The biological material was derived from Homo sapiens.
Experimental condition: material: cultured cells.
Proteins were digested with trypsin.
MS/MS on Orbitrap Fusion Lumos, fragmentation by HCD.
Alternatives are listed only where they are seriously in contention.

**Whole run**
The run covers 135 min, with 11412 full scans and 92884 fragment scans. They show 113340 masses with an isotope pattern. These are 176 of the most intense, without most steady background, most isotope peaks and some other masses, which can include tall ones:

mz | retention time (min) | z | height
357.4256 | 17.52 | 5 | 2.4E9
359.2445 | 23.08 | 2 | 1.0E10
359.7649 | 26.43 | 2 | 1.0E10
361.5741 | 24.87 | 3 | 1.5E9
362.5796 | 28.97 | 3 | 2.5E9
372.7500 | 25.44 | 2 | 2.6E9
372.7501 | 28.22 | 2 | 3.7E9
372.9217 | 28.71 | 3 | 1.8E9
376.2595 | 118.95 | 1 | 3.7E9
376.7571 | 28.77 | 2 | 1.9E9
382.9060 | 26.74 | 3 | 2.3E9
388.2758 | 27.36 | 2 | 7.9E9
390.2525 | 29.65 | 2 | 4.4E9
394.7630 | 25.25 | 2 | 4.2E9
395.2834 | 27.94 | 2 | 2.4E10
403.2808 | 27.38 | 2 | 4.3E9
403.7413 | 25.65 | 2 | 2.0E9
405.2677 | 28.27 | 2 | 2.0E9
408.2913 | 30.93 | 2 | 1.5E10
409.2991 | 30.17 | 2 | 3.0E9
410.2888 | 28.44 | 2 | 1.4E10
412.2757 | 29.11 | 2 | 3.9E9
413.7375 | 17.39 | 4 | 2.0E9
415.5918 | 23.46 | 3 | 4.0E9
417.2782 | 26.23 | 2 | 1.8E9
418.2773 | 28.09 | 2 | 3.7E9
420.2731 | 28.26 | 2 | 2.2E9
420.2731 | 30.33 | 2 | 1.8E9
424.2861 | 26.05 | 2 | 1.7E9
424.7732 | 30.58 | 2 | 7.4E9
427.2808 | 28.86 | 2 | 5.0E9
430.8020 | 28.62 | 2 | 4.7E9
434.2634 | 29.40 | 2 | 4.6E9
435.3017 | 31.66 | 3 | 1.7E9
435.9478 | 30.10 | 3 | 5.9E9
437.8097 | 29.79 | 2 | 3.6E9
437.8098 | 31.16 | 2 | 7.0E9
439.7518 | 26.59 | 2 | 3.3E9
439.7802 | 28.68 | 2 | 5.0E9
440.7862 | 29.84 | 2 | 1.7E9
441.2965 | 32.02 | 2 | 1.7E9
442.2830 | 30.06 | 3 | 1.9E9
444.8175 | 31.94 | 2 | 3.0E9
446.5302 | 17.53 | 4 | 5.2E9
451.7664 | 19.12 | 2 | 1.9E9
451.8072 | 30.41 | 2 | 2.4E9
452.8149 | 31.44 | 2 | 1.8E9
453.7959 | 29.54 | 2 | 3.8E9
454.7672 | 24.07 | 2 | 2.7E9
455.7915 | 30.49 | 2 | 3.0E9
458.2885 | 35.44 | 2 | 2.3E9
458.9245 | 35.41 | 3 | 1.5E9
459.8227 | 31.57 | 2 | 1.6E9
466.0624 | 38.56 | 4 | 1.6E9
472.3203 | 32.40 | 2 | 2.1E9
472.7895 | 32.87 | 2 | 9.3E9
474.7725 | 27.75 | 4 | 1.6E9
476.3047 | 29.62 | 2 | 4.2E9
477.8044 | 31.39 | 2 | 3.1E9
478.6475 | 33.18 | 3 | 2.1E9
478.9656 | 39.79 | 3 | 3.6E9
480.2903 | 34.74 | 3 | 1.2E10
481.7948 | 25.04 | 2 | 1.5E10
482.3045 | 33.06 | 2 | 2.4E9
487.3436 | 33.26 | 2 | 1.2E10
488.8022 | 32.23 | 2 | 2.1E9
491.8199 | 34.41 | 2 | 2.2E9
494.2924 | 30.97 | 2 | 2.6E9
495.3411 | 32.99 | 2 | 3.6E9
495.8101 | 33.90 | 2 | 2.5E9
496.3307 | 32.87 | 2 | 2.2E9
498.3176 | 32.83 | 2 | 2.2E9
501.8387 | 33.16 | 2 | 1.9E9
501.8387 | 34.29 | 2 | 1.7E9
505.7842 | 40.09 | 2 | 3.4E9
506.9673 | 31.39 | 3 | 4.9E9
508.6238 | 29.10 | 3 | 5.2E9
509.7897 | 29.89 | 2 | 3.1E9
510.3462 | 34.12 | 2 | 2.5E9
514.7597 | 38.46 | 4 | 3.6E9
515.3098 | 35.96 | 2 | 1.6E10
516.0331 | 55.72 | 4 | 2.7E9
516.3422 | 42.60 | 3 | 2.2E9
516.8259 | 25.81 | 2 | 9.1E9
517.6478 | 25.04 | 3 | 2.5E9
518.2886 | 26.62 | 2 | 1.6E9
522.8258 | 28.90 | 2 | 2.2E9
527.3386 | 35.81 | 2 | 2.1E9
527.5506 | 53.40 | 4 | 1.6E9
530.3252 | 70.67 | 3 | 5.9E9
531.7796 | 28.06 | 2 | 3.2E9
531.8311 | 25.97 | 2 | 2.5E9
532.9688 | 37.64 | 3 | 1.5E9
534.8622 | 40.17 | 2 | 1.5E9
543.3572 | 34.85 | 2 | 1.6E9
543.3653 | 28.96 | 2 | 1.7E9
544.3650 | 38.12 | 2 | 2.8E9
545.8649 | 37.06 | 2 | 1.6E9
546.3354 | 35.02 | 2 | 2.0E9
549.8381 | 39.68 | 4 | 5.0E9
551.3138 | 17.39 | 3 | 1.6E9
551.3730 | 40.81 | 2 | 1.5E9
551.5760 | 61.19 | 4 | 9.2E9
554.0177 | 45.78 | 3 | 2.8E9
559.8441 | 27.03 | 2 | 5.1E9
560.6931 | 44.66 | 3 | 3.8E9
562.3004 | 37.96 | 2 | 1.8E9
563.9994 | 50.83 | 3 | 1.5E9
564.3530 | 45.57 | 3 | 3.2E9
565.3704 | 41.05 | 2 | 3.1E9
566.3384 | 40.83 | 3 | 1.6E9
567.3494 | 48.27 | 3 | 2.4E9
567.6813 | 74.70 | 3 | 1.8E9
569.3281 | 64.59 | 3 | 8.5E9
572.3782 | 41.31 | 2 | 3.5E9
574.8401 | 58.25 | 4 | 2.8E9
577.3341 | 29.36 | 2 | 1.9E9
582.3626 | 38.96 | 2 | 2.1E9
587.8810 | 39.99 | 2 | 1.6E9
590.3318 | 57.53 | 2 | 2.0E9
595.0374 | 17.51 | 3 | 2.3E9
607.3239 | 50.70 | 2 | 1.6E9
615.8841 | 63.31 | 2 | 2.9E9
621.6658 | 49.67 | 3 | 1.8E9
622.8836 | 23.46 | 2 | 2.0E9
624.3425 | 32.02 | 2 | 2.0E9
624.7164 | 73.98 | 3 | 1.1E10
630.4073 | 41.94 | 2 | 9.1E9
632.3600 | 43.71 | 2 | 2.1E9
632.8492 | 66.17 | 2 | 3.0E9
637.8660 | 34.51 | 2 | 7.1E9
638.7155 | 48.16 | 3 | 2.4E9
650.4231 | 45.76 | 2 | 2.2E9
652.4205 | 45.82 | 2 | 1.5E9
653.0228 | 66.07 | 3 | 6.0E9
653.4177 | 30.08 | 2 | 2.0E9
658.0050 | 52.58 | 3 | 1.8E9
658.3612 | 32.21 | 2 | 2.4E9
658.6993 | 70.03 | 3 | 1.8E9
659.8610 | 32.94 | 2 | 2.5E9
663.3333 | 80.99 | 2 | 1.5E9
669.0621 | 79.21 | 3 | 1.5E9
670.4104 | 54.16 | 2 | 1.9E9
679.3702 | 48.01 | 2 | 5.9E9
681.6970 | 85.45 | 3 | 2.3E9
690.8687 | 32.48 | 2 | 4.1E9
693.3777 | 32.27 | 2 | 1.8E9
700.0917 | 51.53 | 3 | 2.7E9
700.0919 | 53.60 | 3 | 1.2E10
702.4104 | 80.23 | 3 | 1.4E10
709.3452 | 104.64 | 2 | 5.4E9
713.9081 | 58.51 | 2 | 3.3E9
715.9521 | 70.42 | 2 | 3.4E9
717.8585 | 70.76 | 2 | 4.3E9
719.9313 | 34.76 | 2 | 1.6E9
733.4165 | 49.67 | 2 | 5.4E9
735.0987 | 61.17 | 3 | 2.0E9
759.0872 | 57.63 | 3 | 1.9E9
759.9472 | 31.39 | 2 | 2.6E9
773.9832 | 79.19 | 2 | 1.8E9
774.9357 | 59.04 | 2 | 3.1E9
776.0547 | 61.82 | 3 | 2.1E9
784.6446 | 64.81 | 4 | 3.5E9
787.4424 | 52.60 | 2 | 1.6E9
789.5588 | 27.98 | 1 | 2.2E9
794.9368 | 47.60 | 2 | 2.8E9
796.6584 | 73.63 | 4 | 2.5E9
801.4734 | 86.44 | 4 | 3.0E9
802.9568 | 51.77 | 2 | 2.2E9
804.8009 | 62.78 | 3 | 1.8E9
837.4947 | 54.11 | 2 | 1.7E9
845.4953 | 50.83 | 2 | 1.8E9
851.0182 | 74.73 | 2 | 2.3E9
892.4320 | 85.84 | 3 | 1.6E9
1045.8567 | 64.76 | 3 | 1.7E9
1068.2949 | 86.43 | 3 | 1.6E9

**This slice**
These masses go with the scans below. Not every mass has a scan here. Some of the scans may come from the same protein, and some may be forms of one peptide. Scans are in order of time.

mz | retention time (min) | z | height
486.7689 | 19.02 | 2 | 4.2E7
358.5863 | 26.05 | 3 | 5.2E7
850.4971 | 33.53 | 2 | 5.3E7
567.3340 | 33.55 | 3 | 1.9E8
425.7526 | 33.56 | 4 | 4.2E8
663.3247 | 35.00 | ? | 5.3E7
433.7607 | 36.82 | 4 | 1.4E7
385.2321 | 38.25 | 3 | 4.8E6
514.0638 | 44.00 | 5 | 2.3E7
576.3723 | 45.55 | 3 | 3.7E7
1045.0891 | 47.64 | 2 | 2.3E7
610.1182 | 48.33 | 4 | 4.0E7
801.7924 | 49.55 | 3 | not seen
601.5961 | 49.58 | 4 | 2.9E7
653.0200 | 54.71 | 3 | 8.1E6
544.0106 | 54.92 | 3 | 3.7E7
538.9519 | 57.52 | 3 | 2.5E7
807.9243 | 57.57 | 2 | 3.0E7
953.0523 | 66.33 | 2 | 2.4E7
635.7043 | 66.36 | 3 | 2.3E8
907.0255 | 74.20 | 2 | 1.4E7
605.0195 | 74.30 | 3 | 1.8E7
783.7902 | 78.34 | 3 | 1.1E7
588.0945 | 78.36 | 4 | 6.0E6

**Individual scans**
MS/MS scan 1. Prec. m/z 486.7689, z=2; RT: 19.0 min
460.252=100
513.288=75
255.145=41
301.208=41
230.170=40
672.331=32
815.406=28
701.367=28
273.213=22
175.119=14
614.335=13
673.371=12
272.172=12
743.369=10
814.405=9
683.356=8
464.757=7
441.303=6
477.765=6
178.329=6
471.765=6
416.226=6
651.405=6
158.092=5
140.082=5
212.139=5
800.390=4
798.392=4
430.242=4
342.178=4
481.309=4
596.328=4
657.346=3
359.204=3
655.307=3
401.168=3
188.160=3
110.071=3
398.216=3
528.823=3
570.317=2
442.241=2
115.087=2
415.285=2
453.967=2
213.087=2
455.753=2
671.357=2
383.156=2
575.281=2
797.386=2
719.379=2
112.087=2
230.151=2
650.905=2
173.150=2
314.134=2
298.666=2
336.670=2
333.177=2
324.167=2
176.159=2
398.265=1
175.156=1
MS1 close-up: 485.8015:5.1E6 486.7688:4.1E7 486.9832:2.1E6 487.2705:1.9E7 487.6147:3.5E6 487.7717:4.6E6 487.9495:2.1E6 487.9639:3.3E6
Proposed sequence: [TMT6plex]-APDTSPR
Confidence: 99%
Protein: S-formylglutathione hydrolase (ESD, P10768)
Fragment matches: 460.252 y4+ | 513.288 b3+ | 255.145 y2-NH3+ | 301.208 b1+ | 230.170 intact tag | 672.331 y6+ | 701.367 b5+ | 273.213 a1+ | 175.119 y1+ | 614.335 b4+ | 673.371 a5+ | 272.172 y2+ | 683.356 b5-H2O+ | 477.765 parent-H2O++ | 158.092 y1-NH3+ | 342.178 y3-NH3+ | 596.328 b4-H2O+ | 359.204 y3+ | 655.307 y6-NH3+ | 401.168 PDTS internal | 442.241 y4-H2O+ | 213.087 PD internal | 575.281 y5+ | 112.087 imm(R-NH3) | 314.134 PDT internal | 336.670 y6++ | 398.265 b2+

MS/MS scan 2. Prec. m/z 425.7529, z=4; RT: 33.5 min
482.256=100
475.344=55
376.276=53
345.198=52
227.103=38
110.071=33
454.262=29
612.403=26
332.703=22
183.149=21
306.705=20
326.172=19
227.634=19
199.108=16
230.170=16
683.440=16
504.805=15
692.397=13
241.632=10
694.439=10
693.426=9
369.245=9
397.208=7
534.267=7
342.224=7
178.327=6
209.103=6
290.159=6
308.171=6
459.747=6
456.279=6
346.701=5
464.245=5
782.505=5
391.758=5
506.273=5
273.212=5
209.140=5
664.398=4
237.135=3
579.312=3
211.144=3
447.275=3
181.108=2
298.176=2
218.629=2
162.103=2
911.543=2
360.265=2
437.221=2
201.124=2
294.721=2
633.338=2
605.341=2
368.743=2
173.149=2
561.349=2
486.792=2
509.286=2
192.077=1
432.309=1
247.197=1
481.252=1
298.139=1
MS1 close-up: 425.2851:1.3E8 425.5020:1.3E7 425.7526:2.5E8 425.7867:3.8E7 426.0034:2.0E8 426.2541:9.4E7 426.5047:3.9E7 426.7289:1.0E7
Proposed sequence: [TMT6plex]-DHPLPEVAHVK[TMT6plex]
Confidence: 99%
Protein: Cytochrome c oxidase subunit 4 isoform 1, mitochondrial (COX4I1, P13073)
Fragment matches: 482.256 b2+ | 475.344 y2+ | 376.276 y1+ | 345.198 b1+ | 227.103 PE internal | 110.071 imm(H) | 454.262 a2+ | 612.403 y3+ | 183.149 PL-CO internal | 306.705 y3++ | 326.172 PEV internal | 199.108 PE-CO internal | 230.170 intact tag | 683.440 y4+ | 504.805 y7++ | 692.397 b4+ | 241.632 b2++ | 397.208 PEVA internal | 534.267 PEVAH internal | 342.224 y4++ | 209.103 AH internal | 290.159 b3++ | 308.171 VAH internal | 459.747 b6++ | 456.279 y6++ | 346.701 b4++ | 464.245 b2-H2O+ | 782.505 y5+ | 391.758 y5++ | 209.140 HV-CO internal | 664.398 a4+ | 237.135 HV internal | 579.312 b3+ | 211.144 PL internal | 447.275 y6-H2O++ | 181.108 AH-CO internal | 911.543 y6+ | 633.338 PEVAHV internal | 561.349 y8++ | 509.286 b7++

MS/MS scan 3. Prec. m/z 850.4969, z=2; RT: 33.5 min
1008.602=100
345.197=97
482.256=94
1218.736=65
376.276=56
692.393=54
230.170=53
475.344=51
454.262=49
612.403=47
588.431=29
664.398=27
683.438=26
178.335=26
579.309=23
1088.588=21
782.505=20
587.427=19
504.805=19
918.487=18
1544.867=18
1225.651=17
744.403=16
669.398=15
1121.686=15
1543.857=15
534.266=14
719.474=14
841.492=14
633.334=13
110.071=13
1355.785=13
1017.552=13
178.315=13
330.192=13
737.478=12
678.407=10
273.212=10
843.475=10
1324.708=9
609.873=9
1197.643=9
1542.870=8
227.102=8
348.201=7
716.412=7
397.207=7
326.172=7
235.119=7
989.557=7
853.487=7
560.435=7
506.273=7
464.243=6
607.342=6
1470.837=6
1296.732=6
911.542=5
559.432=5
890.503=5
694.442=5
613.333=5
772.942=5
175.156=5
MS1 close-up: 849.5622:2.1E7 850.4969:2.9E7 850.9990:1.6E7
The same neutral mass as scan 2, at another charge and at about the same time. Shared peaks include scan 2's b4+, y1+, y2+, y3+, y4+, y5+, y6+ and y7++.
Proposed sequence: [TMT6plex]-DHPLPEVAHVK[TMT6plex]
Confidence: 99%
Protein: Cytochrome c oxidase subunit 4 isoform 1, mitochondrial (COX4I1, P13073)
Fragment matches: 1008.602 y7+ | 345.197 b1+ | 482.256 b2+ | 1218.736 y9+ | 376.276 y1+ | 692.393 b4+ | 230.170 intact tag | 475.344 y2+ | 454.262 a2+ | 612.403 y3+ | 664.398 a4+ | 683.438 y4+ | 579.309 b3+ | 1088.588 b8+ | 782.505 y5+ | 504.805 y7++ | 918.487 b6+ | 1225.651 b9+ | 669.398 y10-H2O++ | 1121.686 y8+ | 534.266 PEVAH internal | 841.492 parent-H2O++ | 633.334 PEVAHV internal | 110.071 imm(H) | 1355.785 y10+ | 1017.552 b7+ | 678.407 y10++ | 1324.708 b10+ | 609.873 y9++ | 227.102 PE internal | 348.201 HPL internal | 397.207 PEVA internal | 326.172 PEV internal | 235.119 HP internal | 989.557 a7+ | 464.243 b2-H2O+ | 607.342 PLPEVA internal | 1296.732 a10+ | 911.542 y6+ | 613.333 b9++

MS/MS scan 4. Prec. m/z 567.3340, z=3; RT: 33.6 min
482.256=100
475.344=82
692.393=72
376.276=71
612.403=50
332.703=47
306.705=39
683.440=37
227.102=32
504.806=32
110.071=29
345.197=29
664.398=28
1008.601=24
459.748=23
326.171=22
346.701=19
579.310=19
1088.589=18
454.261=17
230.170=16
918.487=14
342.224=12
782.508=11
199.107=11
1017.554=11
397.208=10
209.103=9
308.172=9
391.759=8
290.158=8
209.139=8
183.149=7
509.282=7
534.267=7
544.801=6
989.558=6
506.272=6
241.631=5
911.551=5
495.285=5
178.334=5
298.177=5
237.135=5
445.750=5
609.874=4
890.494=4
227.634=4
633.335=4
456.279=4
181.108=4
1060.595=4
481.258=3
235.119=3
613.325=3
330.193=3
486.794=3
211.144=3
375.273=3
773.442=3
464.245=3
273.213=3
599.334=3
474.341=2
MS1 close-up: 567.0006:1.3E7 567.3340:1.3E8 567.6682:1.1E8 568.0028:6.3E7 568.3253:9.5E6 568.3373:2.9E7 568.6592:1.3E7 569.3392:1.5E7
The same neutral mass as scan 3, at another charge and at about the same time. The peaks in common include that scan's y2+, y3+, y4+, y5+, y6+, y7+, y7++ and y9++.
Proposed sequence: [TMT6plex]-DHPLPEVAHVK[TMT6plex]
Confidence: 99%
Protein: Cytochrome c oxidase subunit 4 isoform 1, mitochondrial (COX4I1, P13073)
Fragment matches: 482.256 b2+ | 475.344 y2+ | 692.393 b4+ | 376.276 y1+ | 612.403 y3+ | 306.705 y3++ | 683.440 y4+ | 227.102 PE internal | 504.806 y7++ | 110.071 imm(H) | 345.197 b1+ | 664.398 a4+ | 1008.601 y7+ | 459.748 b6++ | 326.171 PEV internal | 346.701 b4++ | 579.310 b3+ | 1088.589 b8+ | 454.261 a2+ | 230.170 intact tag | 918.487 b6+ | 342.224 y4++ | 782.508 y5+ | 199.107 PE-CO internal | 1017.554 b7+ | 397.208 PEVA internal | 209.103 AH internal | 308.172 VAH internal | 391.759 y5++ | 290.158 b3++ | 209.139 HV-CO internal | 183.149 PL-CO internal | 509.282 b7++ | 534.267 PEVAH internal | 544.801 b8++ | 989.558 a7+ | 241.631 b2++ | 911.551 y6+ | 237.135 HV internal | 609.874 y9++ | 890.494 a6+ | 633.335 PEVAHV internal | 456.279 y6++ | 181.108 AH-CO internal | 1060.595 a8+ | 235.119 HP internal | 613.325 b9++ | 211.144 PL internal | 464.245 b2-H2O+

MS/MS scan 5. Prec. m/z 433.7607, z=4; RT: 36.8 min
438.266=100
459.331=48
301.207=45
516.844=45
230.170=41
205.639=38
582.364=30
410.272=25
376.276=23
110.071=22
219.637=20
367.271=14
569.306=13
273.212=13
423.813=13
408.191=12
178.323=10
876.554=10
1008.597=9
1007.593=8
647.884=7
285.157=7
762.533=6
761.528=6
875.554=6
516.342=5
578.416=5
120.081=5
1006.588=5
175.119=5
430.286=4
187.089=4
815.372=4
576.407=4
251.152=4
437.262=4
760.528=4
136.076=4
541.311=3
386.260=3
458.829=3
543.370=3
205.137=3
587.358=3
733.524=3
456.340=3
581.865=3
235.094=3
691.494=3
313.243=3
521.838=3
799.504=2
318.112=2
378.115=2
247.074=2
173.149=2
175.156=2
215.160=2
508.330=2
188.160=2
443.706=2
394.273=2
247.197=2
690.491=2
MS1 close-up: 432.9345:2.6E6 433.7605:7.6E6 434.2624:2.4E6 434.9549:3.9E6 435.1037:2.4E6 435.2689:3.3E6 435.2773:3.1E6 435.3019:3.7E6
Proposed sequence: [TMT6plex]-AHMMN[Deamidated]AIK[TMT6plex]K[TMT6plex]
Confidence: 99%
Protein: Probable rRNA-processing protein EBP2 (EBNA1BP2, Q99848)
Fragment matches: 438.266 b2+ | 459.331 y4++ | 301.207 b1+ | 516.844 y5++ | 230.170 intact tag | 582.364 y6++ | 410.272 a2+ | 376.276 y1+ | 110.071 imm(H) | 219.637 b2++ | 367.271 y2++ | 569.306 b3+ | 273.212 a1+ | 423.813 y3++ | 408.191 b5++ | 647.884 y7++ | 285.157 b3++ | 815.372 b5+ | 541.311 a3+ | 318.112 MN[Deamidated]A internal | 378.115 MMN[Deamidated] internal | 247.074 MN[Deamidated] internal | 508.330 y5-NH3++ | 443.706 b6++

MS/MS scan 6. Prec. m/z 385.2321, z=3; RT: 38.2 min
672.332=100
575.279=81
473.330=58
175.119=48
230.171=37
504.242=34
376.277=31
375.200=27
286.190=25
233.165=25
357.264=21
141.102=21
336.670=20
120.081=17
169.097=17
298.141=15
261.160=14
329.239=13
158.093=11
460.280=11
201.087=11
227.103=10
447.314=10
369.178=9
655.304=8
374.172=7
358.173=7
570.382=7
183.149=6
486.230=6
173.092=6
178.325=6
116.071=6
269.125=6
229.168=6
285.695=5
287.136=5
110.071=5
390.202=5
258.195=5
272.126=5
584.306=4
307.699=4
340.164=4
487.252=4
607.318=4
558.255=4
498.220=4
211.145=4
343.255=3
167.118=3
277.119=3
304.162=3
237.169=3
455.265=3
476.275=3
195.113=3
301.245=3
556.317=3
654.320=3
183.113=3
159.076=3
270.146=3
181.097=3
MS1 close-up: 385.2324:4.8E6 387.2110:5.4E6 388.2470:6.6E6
Proposed sequence: IFEPPPPK[TMT6plex]
Confidence: 98%
Protein: ATP-dependent RNA helicase DHX15 (DHX15, O43143)
Fragment matches: 473.330 y2+ | 230.171 intact tag | 376.277 y1+ | 233.165 a2+ | 120.081 imm(F) | 261.160 b2+ | 374.172 FEP internal | 570.382 y3+ | 285.695 y3++ | 390.202 b3+ | 584.306 b5+ | 487.252 b4+ | 237.169 y2++ | 556.317 a5+

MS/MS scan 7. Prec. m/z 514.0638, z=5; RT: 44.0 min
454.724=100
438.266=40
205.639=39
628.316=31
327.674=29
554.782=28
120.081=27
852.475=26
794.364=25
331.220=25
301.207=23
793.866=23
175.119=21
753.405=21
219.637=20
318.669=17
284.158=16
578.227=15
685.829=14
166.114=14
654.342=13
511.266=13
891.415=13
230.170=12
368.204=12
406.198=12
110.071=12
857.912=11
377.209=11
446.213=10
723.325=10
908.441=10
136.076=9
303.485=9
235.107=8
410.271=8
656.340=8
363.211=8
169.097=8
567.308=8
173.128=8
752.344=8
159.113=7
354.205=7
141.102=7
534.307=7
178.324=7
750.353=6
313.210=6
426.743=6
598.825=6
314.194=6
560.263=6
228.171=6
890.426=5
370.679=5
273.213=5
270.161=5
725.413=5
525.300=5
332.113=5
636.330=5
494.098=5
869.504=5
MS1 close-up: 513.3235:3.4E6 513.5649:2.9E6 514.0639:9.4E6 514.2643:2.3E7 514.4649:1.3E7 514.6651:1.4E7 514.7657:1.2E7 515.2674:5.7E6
Proposed sequence: AHESVVK[TMT6plex]SEDFSLPAYMDRR
Confidence: 99%
Protein: Cytochrome c oxidase subunit 4 isoform 1, mitochondrial (COX4I1, P13073)
Fragment matches: 454.724 y7++ | 628.316 y10++ | 554.782 y9++ | 120.081 imm(F) | 794.364 y6-NH3+ | 331.220 y2+ | 793.866 y13++ | 175.119 y1+ | 578.227 PAYMD internal | 685.829 y11++ | 166.114 y2++ | 511.266 y8++ | 891.415 y7-NH3+ | 230.170 intact tag | 406.198 y6++ | 110.071 imm(H) | 446.213 y7-NH3++ | 723.325 y5-NH3+ | 908.441 y7+ | 136.076 imm(Y) | 303.485 y7+++ | 235.107 FS internal | 656.340 b10++ | 169.097 PA internal | 141.102 PA-CO internal | 534.307 b8++ | 750.353 y12++ | 313.210 y2-H2O+ | 598.825 b9++ | 314.194 y2-NH3+ | 560.263 y4-NH3+ | 890.426 y7-H2O+ | 370.679 y5++ | 525.300 b8-H2O++

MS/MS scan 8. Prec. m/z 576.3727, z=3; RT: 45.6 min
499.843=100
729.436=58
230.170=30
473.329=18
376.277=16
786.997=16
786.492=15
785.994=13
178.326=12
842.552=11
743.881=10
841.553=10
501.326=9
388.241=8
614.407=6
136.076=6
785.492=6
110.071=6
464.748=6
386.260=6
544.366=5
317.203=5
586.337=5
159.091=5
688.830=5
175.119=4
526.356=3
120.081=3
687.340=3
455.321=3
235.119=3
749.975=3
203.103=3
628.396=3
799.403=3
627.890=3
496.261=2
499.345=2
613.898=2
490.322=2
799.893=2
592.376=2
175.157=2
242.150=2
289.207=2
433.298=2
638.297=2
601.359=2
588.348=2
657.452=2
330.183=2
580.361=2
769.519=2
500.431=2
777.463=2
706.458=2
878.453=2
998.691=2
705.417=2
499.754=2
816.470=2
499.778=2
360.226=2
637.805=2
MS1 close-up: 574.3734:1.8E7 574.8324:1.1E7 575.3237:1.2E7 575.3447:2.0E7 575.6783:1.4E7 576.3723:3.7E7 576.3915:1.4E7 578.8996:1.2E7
Proposed sequence: no peptide assigned

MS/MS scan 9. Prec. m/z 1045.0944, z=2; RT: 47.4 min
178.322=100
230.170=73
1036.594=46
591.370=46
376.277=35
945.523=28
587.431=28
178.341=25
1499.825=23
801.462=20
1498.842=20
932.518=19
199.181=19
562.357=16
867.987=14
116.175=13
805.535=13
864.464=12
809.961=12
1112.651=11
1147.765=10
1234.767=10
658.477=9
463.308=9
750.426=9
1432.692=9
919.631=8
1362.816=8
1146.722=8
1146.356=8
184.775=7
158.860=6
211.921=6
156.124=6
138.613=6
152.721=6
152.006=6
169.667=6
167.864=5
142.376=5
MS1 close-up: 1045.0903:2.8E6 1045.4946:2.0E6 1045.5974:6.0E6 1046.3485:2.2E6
Proposed sequence: [TMT6plex]-K[TMT6plex]AFSGYLGTDQSK[TMT6plex]
Confidence: 99%
Protein: S-formylglutathione hydrolase (ESD, P10768)
Fragment matches: 230.170 intact tag | 1036.594 parent-NH3++ | 591.370 y3+ | 376.277 y1+ | 587.431 b1+ | 1498.842 b10+ | 805.535 b3+ | 864.464 y6+ | 1112.651 b6+ | 463.308 y2+

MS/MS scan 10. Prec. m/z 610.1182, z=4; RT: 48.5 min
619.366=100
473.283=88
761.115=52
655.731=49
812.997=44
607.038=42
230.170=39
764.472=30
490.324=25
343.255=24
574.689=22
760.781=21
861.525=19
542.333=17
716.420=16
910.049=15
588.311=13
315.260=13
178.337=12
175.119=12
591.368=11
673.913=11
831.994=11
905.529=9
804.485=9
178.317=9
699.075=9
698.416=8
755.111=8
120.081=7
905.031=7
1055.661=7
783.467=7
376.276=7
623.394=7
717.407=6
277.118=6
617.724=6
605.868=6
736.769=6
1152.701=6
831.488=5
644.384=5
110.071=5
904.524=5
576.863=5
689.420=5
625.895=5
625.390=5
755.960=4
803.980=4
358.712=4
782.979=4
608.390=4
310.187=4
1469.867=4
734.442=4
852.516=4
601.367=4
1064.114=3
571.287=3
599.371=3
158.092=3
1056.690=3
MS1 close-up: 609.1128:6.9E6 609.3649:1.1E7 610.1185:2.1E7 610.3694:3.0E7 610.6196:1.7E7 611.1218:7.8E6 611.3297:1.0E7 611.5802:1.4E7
Proposed sequence: [TMT6plex]-IFEPPPPK[TMT6plex]K[TMT6plex]QN[Deamidated]GAIGR
Confidence: 99%
Protein: ATP-dependent RNA helicase DHX15 (DHX15, O43143)
Fragment matches: 619.366 b3+ | 473.283 y5+ | 655.731 b11+++ | 812.997 y11++ | 607.038 y13+++ | 230.170 intact tag | 764.472 y10++ | 490.324 b2+ | 343.255 b1+ | 574.689 y12+++ | 861.525 y12++ | 542.333 y11+++ | 716.420 b4+ | 910.049 y13++ | 588.311 y6+ | 315.260 a1+ | 175.119 y1+ | 591.368 a3+ | 673.913 b8-H2O++ | 804.485 y11-NH3++ | 699.075 y15+++ | 698.416 b13+++ | 755.111 b15+++ | 120.081 imm(F) | 1055.661 PK[TMT6plex]K[TMT6plex]QN[Deamidated] internal | 277.118 FE internal | 605.868 parent-NH3++++ | 755.960 y10-NH3++ | 571.287 y6-NH3+ | 158.092 y1-NH3+

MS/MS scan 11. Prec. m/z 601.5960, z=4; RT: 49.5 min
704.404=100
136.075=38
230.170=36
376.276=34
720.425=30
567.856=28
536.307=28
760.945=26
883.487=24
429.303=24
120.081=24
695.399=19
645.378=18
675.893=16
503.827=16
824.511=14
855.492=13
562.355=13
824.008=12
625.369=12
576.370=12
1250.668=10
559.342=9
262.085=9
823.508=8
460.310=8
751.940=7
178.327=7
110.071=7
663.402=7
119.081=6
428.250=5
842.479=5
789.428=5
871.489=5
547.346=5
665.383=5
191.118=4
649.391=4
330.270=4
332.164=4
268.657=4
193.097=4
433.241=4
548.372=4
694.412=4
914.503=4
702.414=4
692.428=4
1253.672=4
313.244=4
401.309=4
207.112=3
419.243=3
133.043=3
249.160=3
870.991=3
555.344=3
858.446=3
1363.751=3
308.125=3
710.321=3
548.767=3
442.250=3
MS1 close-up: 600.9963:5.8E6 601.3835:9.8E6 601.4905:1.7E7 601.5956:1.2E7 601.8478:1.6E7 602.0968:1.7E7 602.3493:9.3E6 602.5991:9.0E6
Proposed sequence: K[TMT6plex]AFSGYLGTDQSK[TMT6plex]WK[TMT6plex]
Confidence: 99%
Protein: S-formylglutathione hydrolase (ESD, P10768)
Fragment matches: 704.404 y8++ | 136.075 imm(Y) | 230.170 intact tag | 376.276 y1+ | 720.425 b5+ | 567.856 y5++ | 760.945 y9++ | 883.487 b6+ | 429.303 b2+ | 120.081 imm(F) | 695.399 y8-H2O++ | 675.893 y7++ | 503.827 y4++ | 855.492 a6+ | 562.355 y2+ | 625.369 y6++ | 576.370 b3+ | 559.342 b3-NH3+ | 460.310 y3++ | 751.940 y9-H2O++ | 663.402 b4+ | 842.479 y10++ | 871.489 y11++ isotope | 330.270 a1+ | 433.241 b6-H2O++ | 548.372 a3+ | 914.503 y12++ | 702.414 b5-H2O+ | 692.428 a5+ | 401.309 a2+ | 870.991 y11++ | 308.125 SGY internal | 442.250 b6++

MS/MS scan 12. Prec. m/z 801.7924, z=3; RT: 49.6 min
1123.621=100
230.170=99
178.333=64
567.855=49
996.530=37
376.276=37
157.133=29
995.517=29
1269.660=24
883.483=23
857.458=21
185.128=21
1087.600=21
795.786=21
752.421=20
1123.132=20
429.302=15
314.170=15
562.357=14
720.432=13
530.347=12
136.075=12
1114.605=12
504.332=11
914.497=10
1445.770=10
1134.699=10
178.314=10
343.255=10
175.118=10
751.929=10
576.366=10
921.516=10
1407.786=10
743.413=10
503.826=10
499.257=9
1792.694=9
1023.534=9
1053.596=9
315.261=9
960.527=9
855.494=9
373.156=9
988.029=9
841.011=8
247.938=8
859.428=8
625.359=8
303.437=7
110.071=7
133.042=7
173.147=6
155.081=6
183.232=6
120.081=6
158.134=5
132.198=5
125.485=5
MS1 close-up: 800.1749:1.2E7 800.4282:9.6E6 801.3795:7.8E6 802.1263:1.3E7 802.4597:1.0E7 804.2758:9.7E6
The same neutral mass as scan 11, in a different charge state and at about the same time. The peaks in common include scan 11's b5+, b6+, y1+, y2+, y4++, y5++, y6++ and y12++.
Proposed sequence: K[TMT6plex]AFSGYLGTDQSK[TMT6plex]WK[TMT6plex]
Confidence: 95%
Protein: S-formylglutathione hydrolase (ESD, P10768)
Fragment matches: 230.170 intact tag | 567.855 y5++ | 376.276 y1+ | 1269.660 b10+ | 883.483 b6+ | 795.786 parent-H2O+++ | 752.421 y9-NH3++ | 429.302 b2+ | 562.357 y2+ | 720.432 b5+ | 136.075 imm(Y) | 504.332 y4++ isotope | 914.497 y12++ | 1134.699 y5+ | 751.929 y9-H2O++ | 576.366 b3+ | 921.516 b13++ | 1407.786 y8+ | 503.826 y4++ | 1053.596 b8+ | 855.494 a6+ | 988.029 y13++ | 625.359 y6++ | 120.081 imm(F)

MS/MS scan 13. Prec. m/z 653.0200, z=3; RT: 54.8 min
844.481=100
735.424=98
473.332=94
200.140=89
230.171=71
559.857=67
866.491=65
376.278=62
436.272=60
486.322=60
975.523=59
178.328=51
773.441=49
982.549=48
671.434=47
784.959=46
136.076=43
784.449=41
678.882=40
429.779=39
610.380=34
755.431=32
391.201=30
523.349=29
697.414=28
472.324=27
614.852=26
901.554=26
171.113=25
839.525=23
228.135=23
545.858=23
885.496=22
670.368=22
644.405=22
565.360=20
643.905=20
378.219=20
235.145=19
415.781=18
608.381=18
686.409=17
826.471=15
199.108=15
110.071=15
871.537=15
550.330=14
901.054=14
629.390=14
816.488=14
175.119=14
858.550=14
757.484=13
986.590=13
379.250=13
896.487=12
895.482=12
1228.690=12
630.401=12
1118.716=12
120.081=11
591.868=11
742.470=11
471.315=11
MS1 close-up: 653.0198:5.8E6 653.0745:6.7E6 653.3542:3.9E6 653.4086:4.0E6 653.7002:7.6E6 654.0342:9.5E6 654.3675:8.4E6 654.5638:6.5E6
Proposed sequence: [TMT6plex]-LQSAGSAMPTSSSFK[TMT6plex]
Confidence: 99%
Protein: Centrosomal protein of 170 kDa (CEP170, Q5SW79)
Fragment matches: 844.481 b7+ | 230.171 intact tag | 376.278 y1+ | 975.523 b8+ | 773.441 b6+ | 982.549 y7+ | 784.449 y5+ | 610.380 y3+ | 755.431 b6-H2O+ | 523.349 y2+ | 697.414 y4+ | 885.496 y6+ | 686.409 b5+ | 826.471 b7-H2O+ | 629.390 b4+ | 816.488 a7+ | 120.081 imm(F) | 471.315 b2+

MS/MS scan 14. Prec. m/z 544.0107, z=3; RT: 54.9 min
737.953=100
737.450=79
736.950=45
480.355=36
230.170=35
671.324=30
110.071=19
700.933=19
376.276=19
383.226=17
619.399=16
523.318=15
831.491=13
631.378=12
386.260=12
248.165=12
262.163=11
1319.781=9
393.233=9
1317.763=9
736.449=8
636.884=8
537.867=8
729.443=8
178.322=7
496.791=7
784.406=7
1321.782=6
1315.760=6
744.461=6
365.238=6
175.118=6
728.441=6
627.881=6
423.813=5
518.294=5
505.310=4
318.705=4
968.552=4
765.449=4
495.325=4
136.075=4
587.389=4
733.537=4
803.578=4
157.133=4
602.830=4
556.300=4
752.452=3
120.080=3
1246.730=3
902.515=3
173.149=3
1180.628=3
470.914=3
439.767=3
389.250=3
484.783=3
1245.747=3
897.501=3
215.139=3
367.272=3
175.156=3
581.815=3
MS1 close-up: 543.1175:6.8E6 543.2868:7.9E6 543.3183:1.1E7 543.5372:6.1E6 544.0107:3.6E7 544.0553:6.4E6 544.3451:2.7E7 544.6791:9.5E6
Proposed sequence: [TMT6plex]-YYDILK[TMT6plex]K[TMT6plex]
Confidence: 98%
Protein: ATP-dependent RNA helicase DHX15 (DHX15, O43143) (or a close relative)
Fragment matches: 480.355 y4++ | 230.170 intact tag | 671.324 b3+ | 376.276 y1+ | 619.399 y6++ | 393.233 b1+ | 537.867 y5++ | 784.406 b4+ | 365.238 a1+ | 627.881 b6++ | 423.813 y3++ | 136.075 imm(Y) | 733.537 y2+ | 556.300 b2+ | 897.501 b5+ | 367.272 y2++

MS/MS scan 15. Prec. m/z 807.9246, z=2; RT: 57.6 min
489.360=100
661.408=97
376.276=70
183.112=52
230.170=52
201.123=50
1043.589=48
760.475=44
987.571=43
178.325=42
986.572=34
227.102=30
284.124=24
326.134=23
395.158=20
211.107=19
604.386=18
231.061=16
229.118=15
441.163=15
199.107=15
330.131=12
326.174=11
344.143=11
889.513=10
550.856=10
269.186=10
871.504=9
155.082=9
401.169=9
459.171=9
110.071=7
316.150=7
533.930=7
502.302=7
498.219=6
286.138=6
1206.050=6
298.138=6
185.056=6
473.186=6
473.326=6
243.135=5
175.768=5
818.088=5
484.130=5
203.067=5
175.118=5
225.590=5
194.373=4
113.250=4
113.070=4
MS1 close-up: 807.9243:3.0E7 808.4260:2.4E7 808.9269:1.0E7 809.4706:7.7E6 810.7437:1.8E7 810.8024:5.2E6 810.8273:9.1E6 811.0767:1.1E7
Proposed sequence: EVDDLGPEVGDIK[TMT6plex]
Confidence: 99%
Protein: ATP-dependent RNA helicase DHX15 (DHX15, O43143)
Fragment matches: 489.360 y2+ | 661.408 y4+ | 376.276 y1+ | 230.170 intact tag | 201.123 a2+ | 1043.589 y8+ | 760.475 y5+ | 986.572 y7+ | 227.102 PE internal | 284.124 GPE internal | 326.134 b3-H2O+ | 211.107 b2-H2O+ | 604.386 y3+ | 231.061 DD internal | 229.118 b2+ | 441.163 b4-H2O+ | 199.107 PE-CO internal | 330.131 VDD internal | 344.143 b3+ | 889.513 y6+ | 871.504 y6-H2O+ | 155.082 GP internal | 401.169 DDLG internal | 459.171 b4+ | 316.150 a3+ | 498.219 PEVGD internal | 286.138 DLG internal | 203.067 DD-CO internal

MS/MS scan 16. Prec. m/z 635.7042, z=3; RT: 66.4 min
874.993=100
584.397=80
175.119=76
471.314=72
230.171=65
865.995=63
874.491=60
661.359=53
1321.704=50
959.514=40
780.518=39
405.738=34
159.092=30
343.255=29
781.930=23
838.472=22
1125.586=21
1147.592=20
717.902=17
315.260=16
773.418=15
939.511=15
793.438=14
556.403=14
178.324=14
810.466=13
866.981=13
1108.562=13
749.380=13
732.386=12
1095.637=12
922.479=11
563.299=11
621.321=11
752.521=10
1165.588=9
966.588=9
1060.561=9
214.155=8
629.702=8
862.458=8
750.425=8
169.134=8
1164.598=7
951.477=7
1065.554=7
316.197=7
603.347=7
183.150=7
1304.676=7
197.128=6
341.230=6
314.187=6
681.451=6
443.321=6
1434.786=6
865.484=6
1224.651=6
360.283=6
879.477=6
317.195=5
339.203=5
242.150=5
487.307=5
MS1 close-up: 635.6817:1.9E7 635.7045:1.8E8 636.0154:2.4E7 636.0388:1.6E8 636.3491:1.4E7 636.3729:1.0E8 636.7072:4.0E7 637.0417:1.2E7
Proposed sequence: [TMT6plex]-LQLPVWEYK[TMT6plex]DR
Confidence: 99%
Protein: ATP-dependent RNA helicase DHX15 (DHX15, O43143)
Fragment matches: 584.397 b3+ | 175.119 y1+ | 471.314 b2+ | 230.171 intact tag | 865.995 b10++ | 661.359 y8++ | 1321.704 y8+ | 780.518 b5+ | 405.738 y4++ | 159.092 imm(W) | 343.255 b1+ | 781.930 y10++ | 1125.586 y6+ | 717.902 y9++ | 315.260 a1+ | 773.418 y10-NH3++ | 939.511 y5+ | 793.438 y4-NH3+ | 556.403 a3+ | 810.466 y4+ | 1108.562 y6-NH3+ | 1095.637 b7+ | 922.479 y5-NH3+ | 563.299 y6++ | 752.521 a5+ | 966.588 b6+ | 214.155 QL-CO internal | 629.702 parent-H2O+++ | 169.134 PV-CO internal | 1304.676 y8-NH3+ | 197.128 PV internal | 681.451 b4+ | 443.321 a2+ | 1434.786 y9+ | 1224.651 y7+ | 339.203 QLP internal | 242.150 QL internal

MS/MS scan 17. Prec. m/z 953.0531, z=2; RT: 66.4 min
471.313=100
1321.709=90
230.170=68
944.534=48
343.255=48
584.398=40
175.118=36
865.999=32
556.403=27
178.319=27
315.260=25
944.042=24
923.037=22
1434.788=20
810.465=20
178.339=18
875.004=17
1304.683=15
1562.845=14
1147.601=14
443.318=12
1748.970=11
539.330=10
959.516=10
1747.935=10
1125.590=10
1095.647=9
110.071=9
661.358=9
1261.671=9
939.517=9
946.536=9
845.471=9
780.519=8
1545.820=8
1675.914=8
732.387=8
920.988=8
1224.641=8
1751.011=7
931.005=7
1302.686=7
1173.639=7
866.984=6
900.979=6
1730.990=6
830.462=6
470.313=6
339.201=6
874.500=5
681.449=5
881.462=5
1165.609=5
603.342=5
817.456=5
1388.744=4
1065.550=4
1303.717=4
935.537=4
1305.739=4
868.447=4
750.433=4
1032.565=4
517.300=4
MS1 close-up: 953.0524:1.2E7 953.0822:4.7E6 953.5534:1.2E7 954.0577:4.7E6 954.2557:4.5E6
The same neutral mass as scan 16, in a different charge state and at about the same time. Recurring here: that scan's b10++, y1+, y4+, y5+, y6+, y8+, y8++ and y9+.
Proposed sequence: [TMT6plex]-LQLPVWEYK[TMT6plex]DR
Confidence: 99%
Protein: ATP-dependent RNA helicase DHX15 (DHX15, O43143)
Fragment matches: 471.313 b2+ | 1321.709 y8+ | 230.170 intact tag | 944.534 parent-NH3++ | 343.255 b1+ | 584.398 b3+ | 175.118 y1+ | 865.999 b10++ | 556.403 a3+ | 315.260 a1+ | 944.042 parent-H2O++ | 1434.788 y9+ | 810.465 y4+ | 1304.683 y8-NH3+ | 1562.845 y10+ | 443.318 a2+ | 1125.590 y6+ | 1095.647 b7+ | 661.358 y8++ | 939.517 y5+ | 780.519 b5+ | 1545.820 y10-NH3+ | 1730.990 b10+ | 339.201 QLP internal | 681.449 b4+ | 1032.565 PVWEYK[TMT6plex] internal

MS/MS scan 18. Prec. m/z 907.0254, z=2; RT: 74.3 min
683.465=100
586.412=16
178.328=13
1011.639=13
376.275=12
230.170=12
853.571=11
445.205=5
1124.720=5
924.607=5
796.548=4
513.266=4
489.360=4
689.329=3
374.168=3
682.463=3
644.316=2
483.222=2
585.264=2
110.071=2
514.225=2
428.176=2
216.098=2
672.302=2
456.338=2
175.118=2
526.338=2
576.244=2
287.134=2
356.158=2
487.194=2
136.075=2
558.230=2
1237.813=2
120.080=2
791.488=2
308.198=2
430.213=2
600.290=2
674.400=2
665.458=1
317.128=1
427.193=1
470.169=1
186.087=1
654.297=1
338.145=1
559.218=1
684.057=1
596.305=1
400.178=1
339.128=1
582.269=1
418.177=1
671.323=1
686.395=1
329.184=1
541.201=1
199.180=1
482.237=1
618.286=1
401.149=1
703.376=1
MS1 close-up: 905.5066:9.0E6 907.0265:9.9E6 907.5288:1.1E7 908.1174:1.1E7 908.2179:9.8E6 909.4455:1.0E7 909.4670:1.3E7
Proposed sequence: ASTNAMLISAGLPPLK[TMT6plex]
Confidence: 99%
Protein: ATP-dependent RNA helicase DHX15 (DHX15, O43143)
Fragment matches: 683.465 y4+ | 586.412 y3+ | 1011.639 y8+ | 376.275 y1+ | 230.170 intact tag | 853.571 y6+ | 445.205 b5+ | 1124.720 y9+ | 924.607 y7+ | 796.548 y5+ | 489.360 y2+ | 689.329 b7+ | 374.168 b4+ | 428.176 b5-NH3+ | 216.098 TN internal | 672.302 b7-NH3+ | 576.244 b6+ | 287.134 TNA internal | 356.158 b4-H2O+ | 558.230 b6-H2O+ | 1237.813 y10+ | 308.198 LPP internal | 430.213 NAML internal | 665.458 y4-H2O+ | 317.128 NAM internal | 427.193 b5-H2O+ | 186.087 NA internal | 559.218 b6-NH3+ | 418.177 TNAM internal | 671.323 b7-H2O+ | 329.184 ISAG internal

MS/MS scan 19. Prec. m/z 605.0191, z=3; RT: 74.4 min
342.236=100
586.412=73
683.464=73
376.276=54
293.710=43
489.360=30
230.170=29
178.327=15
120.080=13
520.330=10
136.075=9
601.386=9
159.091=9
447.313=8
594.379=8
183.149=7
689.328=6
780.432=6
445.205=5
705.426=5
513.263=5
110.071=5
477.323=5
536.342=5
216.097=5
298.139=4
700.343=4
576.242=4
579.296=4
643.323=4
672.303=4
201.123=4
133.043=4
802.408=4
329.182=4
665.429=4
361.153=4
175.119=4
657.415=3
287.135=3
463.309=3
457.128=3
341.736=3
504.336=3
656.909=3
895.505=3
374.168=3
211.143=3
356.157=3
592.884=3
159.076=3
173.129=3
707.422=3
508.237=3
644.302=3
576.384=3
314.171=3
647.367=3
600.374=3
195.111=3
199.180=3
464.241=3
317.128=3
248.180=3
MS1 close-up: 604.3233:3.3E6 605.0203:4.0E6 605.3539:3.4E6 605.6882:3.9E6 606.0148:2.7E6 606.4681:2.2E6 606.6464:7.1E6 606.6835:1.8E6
Same neutral mass as scan 18, in a different charge state and at about the same time. Shared peaks include that scan's b4+, b5+, b6+, b7+, y1+, y2+, y3+ and y4+.
Proposed sequence: ASTNAMLISAGLPPLK[TMT6plex]
Confidence: 99%
Protein: ATP-dependent RNA helicase DHX15 (DHX15, O43143)
Fragment matches: 342.236 y4++ | 586.412 y3+ | 683.464 y4+ | 376.276 y1+ | 293.710 y3++ | 489.360 y2+ | 230.170 intact tag | 183.149 LP-CO internal | 689.328 b7+ | 445.205 b5+ | 216.097 TN internal | 576.242 b6+ | 672.303 b7-NH3+ | 201.123 IS internal | 802.408 b8+ | 329.182 ISAG internal | 287.135 TNA internal | 374.168 b4+ | 211.143 LP internal | 356.157 b4-H2O+ | 159.076 b2+ | 173.129 IS-CO internal | 195.111 PP internal | 317.128 NAM internal

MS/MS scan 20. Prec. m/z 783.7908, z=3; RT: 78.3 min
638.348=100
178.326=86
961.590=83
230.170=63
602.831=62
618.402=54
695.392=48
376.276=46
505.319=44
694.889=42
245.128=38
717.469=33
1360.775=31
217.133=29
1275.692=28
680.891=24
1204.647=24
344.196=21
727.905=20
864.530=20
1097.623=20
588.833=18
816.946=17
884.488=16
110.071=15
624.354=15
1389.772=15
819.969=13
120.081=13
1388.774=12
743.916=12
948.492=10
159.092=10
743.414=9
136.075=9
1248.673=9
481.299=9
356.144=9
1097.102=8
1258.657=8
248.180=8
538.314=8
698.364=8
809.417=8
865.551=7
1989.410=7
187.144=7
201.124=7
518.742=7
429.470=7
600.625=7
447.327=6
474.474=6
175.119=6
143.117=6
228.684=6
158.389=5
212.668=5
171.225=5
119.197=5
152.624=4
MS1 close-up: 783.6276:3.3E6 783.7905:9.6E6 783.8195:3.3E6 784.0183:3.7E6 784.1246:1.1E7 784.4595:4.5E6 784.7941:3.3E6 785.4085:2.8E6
Proposed sequence: [TMT6plex]-FSARPSSIEAIPFVIEK[TMT6plex]
Confidence: 99%
Protein: 2-hydroxyacyl-CoA lyase 1 (HACL1, Q9UJ83)
Fragment matches: 638.348 b10++ | 961.590 y6+ | 230.170 intact tag | 602.831 b9++ | 618.402 y3+ | 695.392 b11++ isotope | 376.276 y1+ | 505.319 y2+ | 694.889 b11++ | 245.128 PF internal | 717.469 y4+ | 1360.775 a11+ | 217.133 PF-CO internal | 1275.692 b10+ | 1204.647 b9+ | 344.196 PFV internal | 864.530 y5+ | 816.946 b13++ | 1389.772 b11+ isotope | 120.081 imm(F) | 1388.774 b11+ | 743.916 b12++ isotope | 743.414 b12++ | 481.299 y6++ | 1258.657 b10-NH3+ | 538.314 b8++ | 201.124 SI internal

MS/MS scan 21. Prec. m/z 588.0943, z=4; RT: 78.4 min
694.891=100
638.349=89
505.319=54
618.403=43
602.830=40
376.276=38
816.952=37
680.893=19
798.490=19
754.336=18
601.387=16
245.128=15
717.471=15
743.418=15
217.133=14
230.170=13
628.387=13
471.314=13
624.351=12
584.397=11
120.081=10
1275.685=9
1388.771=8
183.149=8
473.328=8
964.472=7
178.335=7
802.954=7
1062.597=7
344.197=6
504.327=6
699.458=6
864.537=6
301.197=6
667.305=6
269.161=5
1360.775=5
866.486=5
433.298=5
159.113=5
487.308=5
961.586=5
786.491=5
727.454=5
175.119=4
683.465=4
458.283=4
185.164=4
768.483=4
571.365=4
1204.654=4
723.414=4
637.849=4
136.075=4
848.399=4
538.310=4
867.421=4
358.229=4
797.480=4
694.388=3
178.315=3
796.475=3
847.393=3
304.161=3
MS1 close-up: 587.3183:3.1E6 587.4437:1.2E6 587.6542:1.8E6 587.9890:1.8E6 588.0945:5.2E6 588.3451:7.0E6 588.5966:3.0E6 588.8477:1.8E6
Same neutral mass as scan 20, at another charge and at about the same time. The peaks in common include scan 20's b12++, b13++, y1+, y2+, y3+, y4+, y5+ and y6+.
Proposed sequence: [TMT6plex]-FSARPSSIEAIPFVIEK[TMT6plex]
Confidence: 99%
Protein: 2-hydroxyacyl-CoA lyase 1 (HACL1, Q9UJ83)
Fragment matches: 694.891 b11++ | 638.349 b10++ | 505.319 y2+ | 618.403 y3+ | 602.830 b9++ | 376.276 y1+ | 816.952 b13++ | 245.128 PF internal | 717.471 y4+ | 743.418 b12++ | 217.133 PF-CO internal | 230.170 intact tag | 120.081 imm(F) | 1275.685 b10+ | 1388.771 b11+ | 344.197 PFV internal | 699.458 y4-H2O+ | 864.537 y5+ | 1360.775 a11+ | 866.486 b14++ | 487.308 y2-H2O+ | 961.586 y6+ | 1204.654 b9+ | 538.310 b8++

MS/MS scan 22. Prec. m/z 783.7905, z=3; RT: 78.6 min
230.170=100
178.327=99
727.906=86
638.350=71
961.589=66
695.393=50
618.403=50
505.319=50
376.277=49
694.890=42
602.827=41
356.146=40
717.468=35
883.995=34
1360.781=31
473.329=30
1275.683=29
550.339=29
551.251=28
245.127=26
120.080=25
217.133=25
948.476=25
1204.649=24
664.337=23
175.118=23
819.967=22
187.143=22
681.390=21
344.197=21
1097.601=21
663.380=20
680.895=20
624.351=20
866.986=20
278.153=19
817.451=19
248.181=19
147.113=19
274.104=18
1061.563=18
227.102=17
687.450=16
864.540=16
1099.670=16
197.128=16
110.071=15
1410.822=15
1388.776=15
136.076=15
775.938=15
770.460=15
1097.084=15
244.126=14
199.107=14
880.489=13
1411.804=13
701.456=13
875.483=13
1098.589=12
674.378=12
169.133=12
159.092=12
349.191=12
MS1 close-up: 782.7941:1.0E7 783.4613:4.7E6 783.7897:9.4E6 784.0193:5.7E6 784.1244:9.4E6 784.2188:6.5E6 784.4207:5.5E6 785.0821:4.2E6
The same precursor as scan 20 and at about the same time. Shared peaks include that scan's b11+, b11++, y1+, y2+, y3+, y4+, y5+ and y6+.
Proposed sequence: [TMT6plex]-FSARPSSIEAIPFVIEK[TMT6plex]
Confidence: 99%
Protein: 2-hydroxyacyl-CoA lyase 1 (HACL1, Q9UJ83)
Fragment matches: 230.170 intact tag | 638.350 b10++ | 961.589 y6+ | 695.393 b11++ isotope | 618.403 y3+ | 505.319 y2+ | 376.277 y1+ | 694.890 b11++ | 602.827 b9++ | 717.468 y4+ | 1360.781 a11+ | 1275.683 b10+ | 120.080 imm(F) | 1204.649 b9+ | 344.197 PFV internal | 864.540 y5+ | 1388.776 b11+ | 770.460 b5-H2O+ | 875.483 b6+ | 674.378 b4-NH3+

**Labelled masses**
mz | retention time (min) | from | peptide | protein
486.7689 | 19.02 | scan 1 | [TMT6plex]-APDTSPR | ESD
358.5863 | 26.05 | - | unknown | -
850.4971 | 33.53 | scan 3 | [TMT6plex]-DHPLPEVAHVK[TMT6plex] | COX4I1
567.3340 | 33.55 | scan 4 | [TMT6plex]-DHPLPEVAHVK[TMT6plex] | COX4I1
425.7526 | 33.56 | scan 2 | [TMT6plex]-DHPLPEVAHVK[TMT6plex] | COX4I1
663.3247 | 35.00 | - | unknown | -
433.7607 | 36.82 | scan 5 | [TMT6plex]-AHMMN[Deamidated]AIK[TMT6plex]K[TMT6plex] | EBNA1BP2
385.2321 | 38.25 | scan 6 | IFEPPPPK[TMT6plex] | DHX15
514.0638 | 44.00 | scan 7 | AHESVVK[TMT6plex]SEDFSLPAYMDRR | COX4I1
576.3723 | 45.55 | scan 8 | unknown | -
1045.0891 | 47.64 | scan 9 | [TMT6plex]-K[TMT6plex]AFSGYLGTDQSK[TMT6plex] | ESD
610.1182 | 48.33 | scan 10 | [TMT6plex]-IFEPPPPK[TMT6plex]K[TMT6plex]QN[Deamidated]GAIGR | DHX15
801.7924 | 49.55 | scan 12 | K[TMT6plex]AFSGYLGTDQSK[TMT6plex]WK[TMT6plex] | ESD
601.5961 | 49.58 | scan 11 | K[TMT6plex]AFSGYLGTDQSK[TMT6plex]WK[TMT6plex] | ESD
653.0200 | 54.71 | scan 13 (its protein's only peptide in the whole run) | [TMT6plex]-LQSAGSAMPTSSSFK[TMT6plex] | CEP170 (rests on one peptide)
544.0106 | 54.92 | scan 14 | [TMT6plex]-YYDILK[TMT6plex]K[TMT6plex] | DHX15 (or a close relative)
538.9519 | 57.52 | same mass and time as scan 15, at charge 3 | EVDDLGPEVGDIK[TMT6plex] | DHX15
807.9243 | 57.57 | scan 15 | EVDDLGPEVGDIK[TMT6plex] | DHX15
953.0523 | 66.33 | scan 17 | [TMT6plex]-LQLPVWEYK[TMT6plex]DR | DHX15
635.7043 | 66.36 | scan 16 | [TMT6plex]-LQLPVWEYK[TMT6plex]DR | DHX15
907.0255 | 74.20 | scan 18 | ASTNAMLISAGLPPLK[TMT6plex] | DHX15
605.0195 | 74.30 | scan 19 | ASTNAMLISAGLPPLK[TMT6plex] | DHX15
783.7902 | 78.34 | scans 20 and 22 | [TMT6plex]-FSARPSSIEAIPFVIEK[TMT6plex] | HACL1
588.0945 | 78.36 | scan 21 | [TMT6plex]-FSARPSSIEAIPFVIEK[TMT6plex] | HACL1

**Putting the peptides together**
- Scans 1, 9, 11 and 12: 3 peptides of S-formylglutathione hydrolase (ESD, P10768). These scans cover residues 80-86 and 186-200 of its 282 residues.
- Scans 2, 3, 4 and 7: 2 peptides of Cytochrome c oxidase subunit 4 isoform 1, mitochondrial (COX4I1, P13073). These scans cover residues 23-53 of its 169 residues.
- Scans 6, 10, 14, 15, 16, 17, 18 and 19: 6 peptides of ATP-dependent RNA helicase DHX15 (DHX15, O43143). These scans cover residues 63-78, 127-133, 135-145, 372-384 and 400-415 of its 795 residues. 1 of the peptides could also come from a close relative.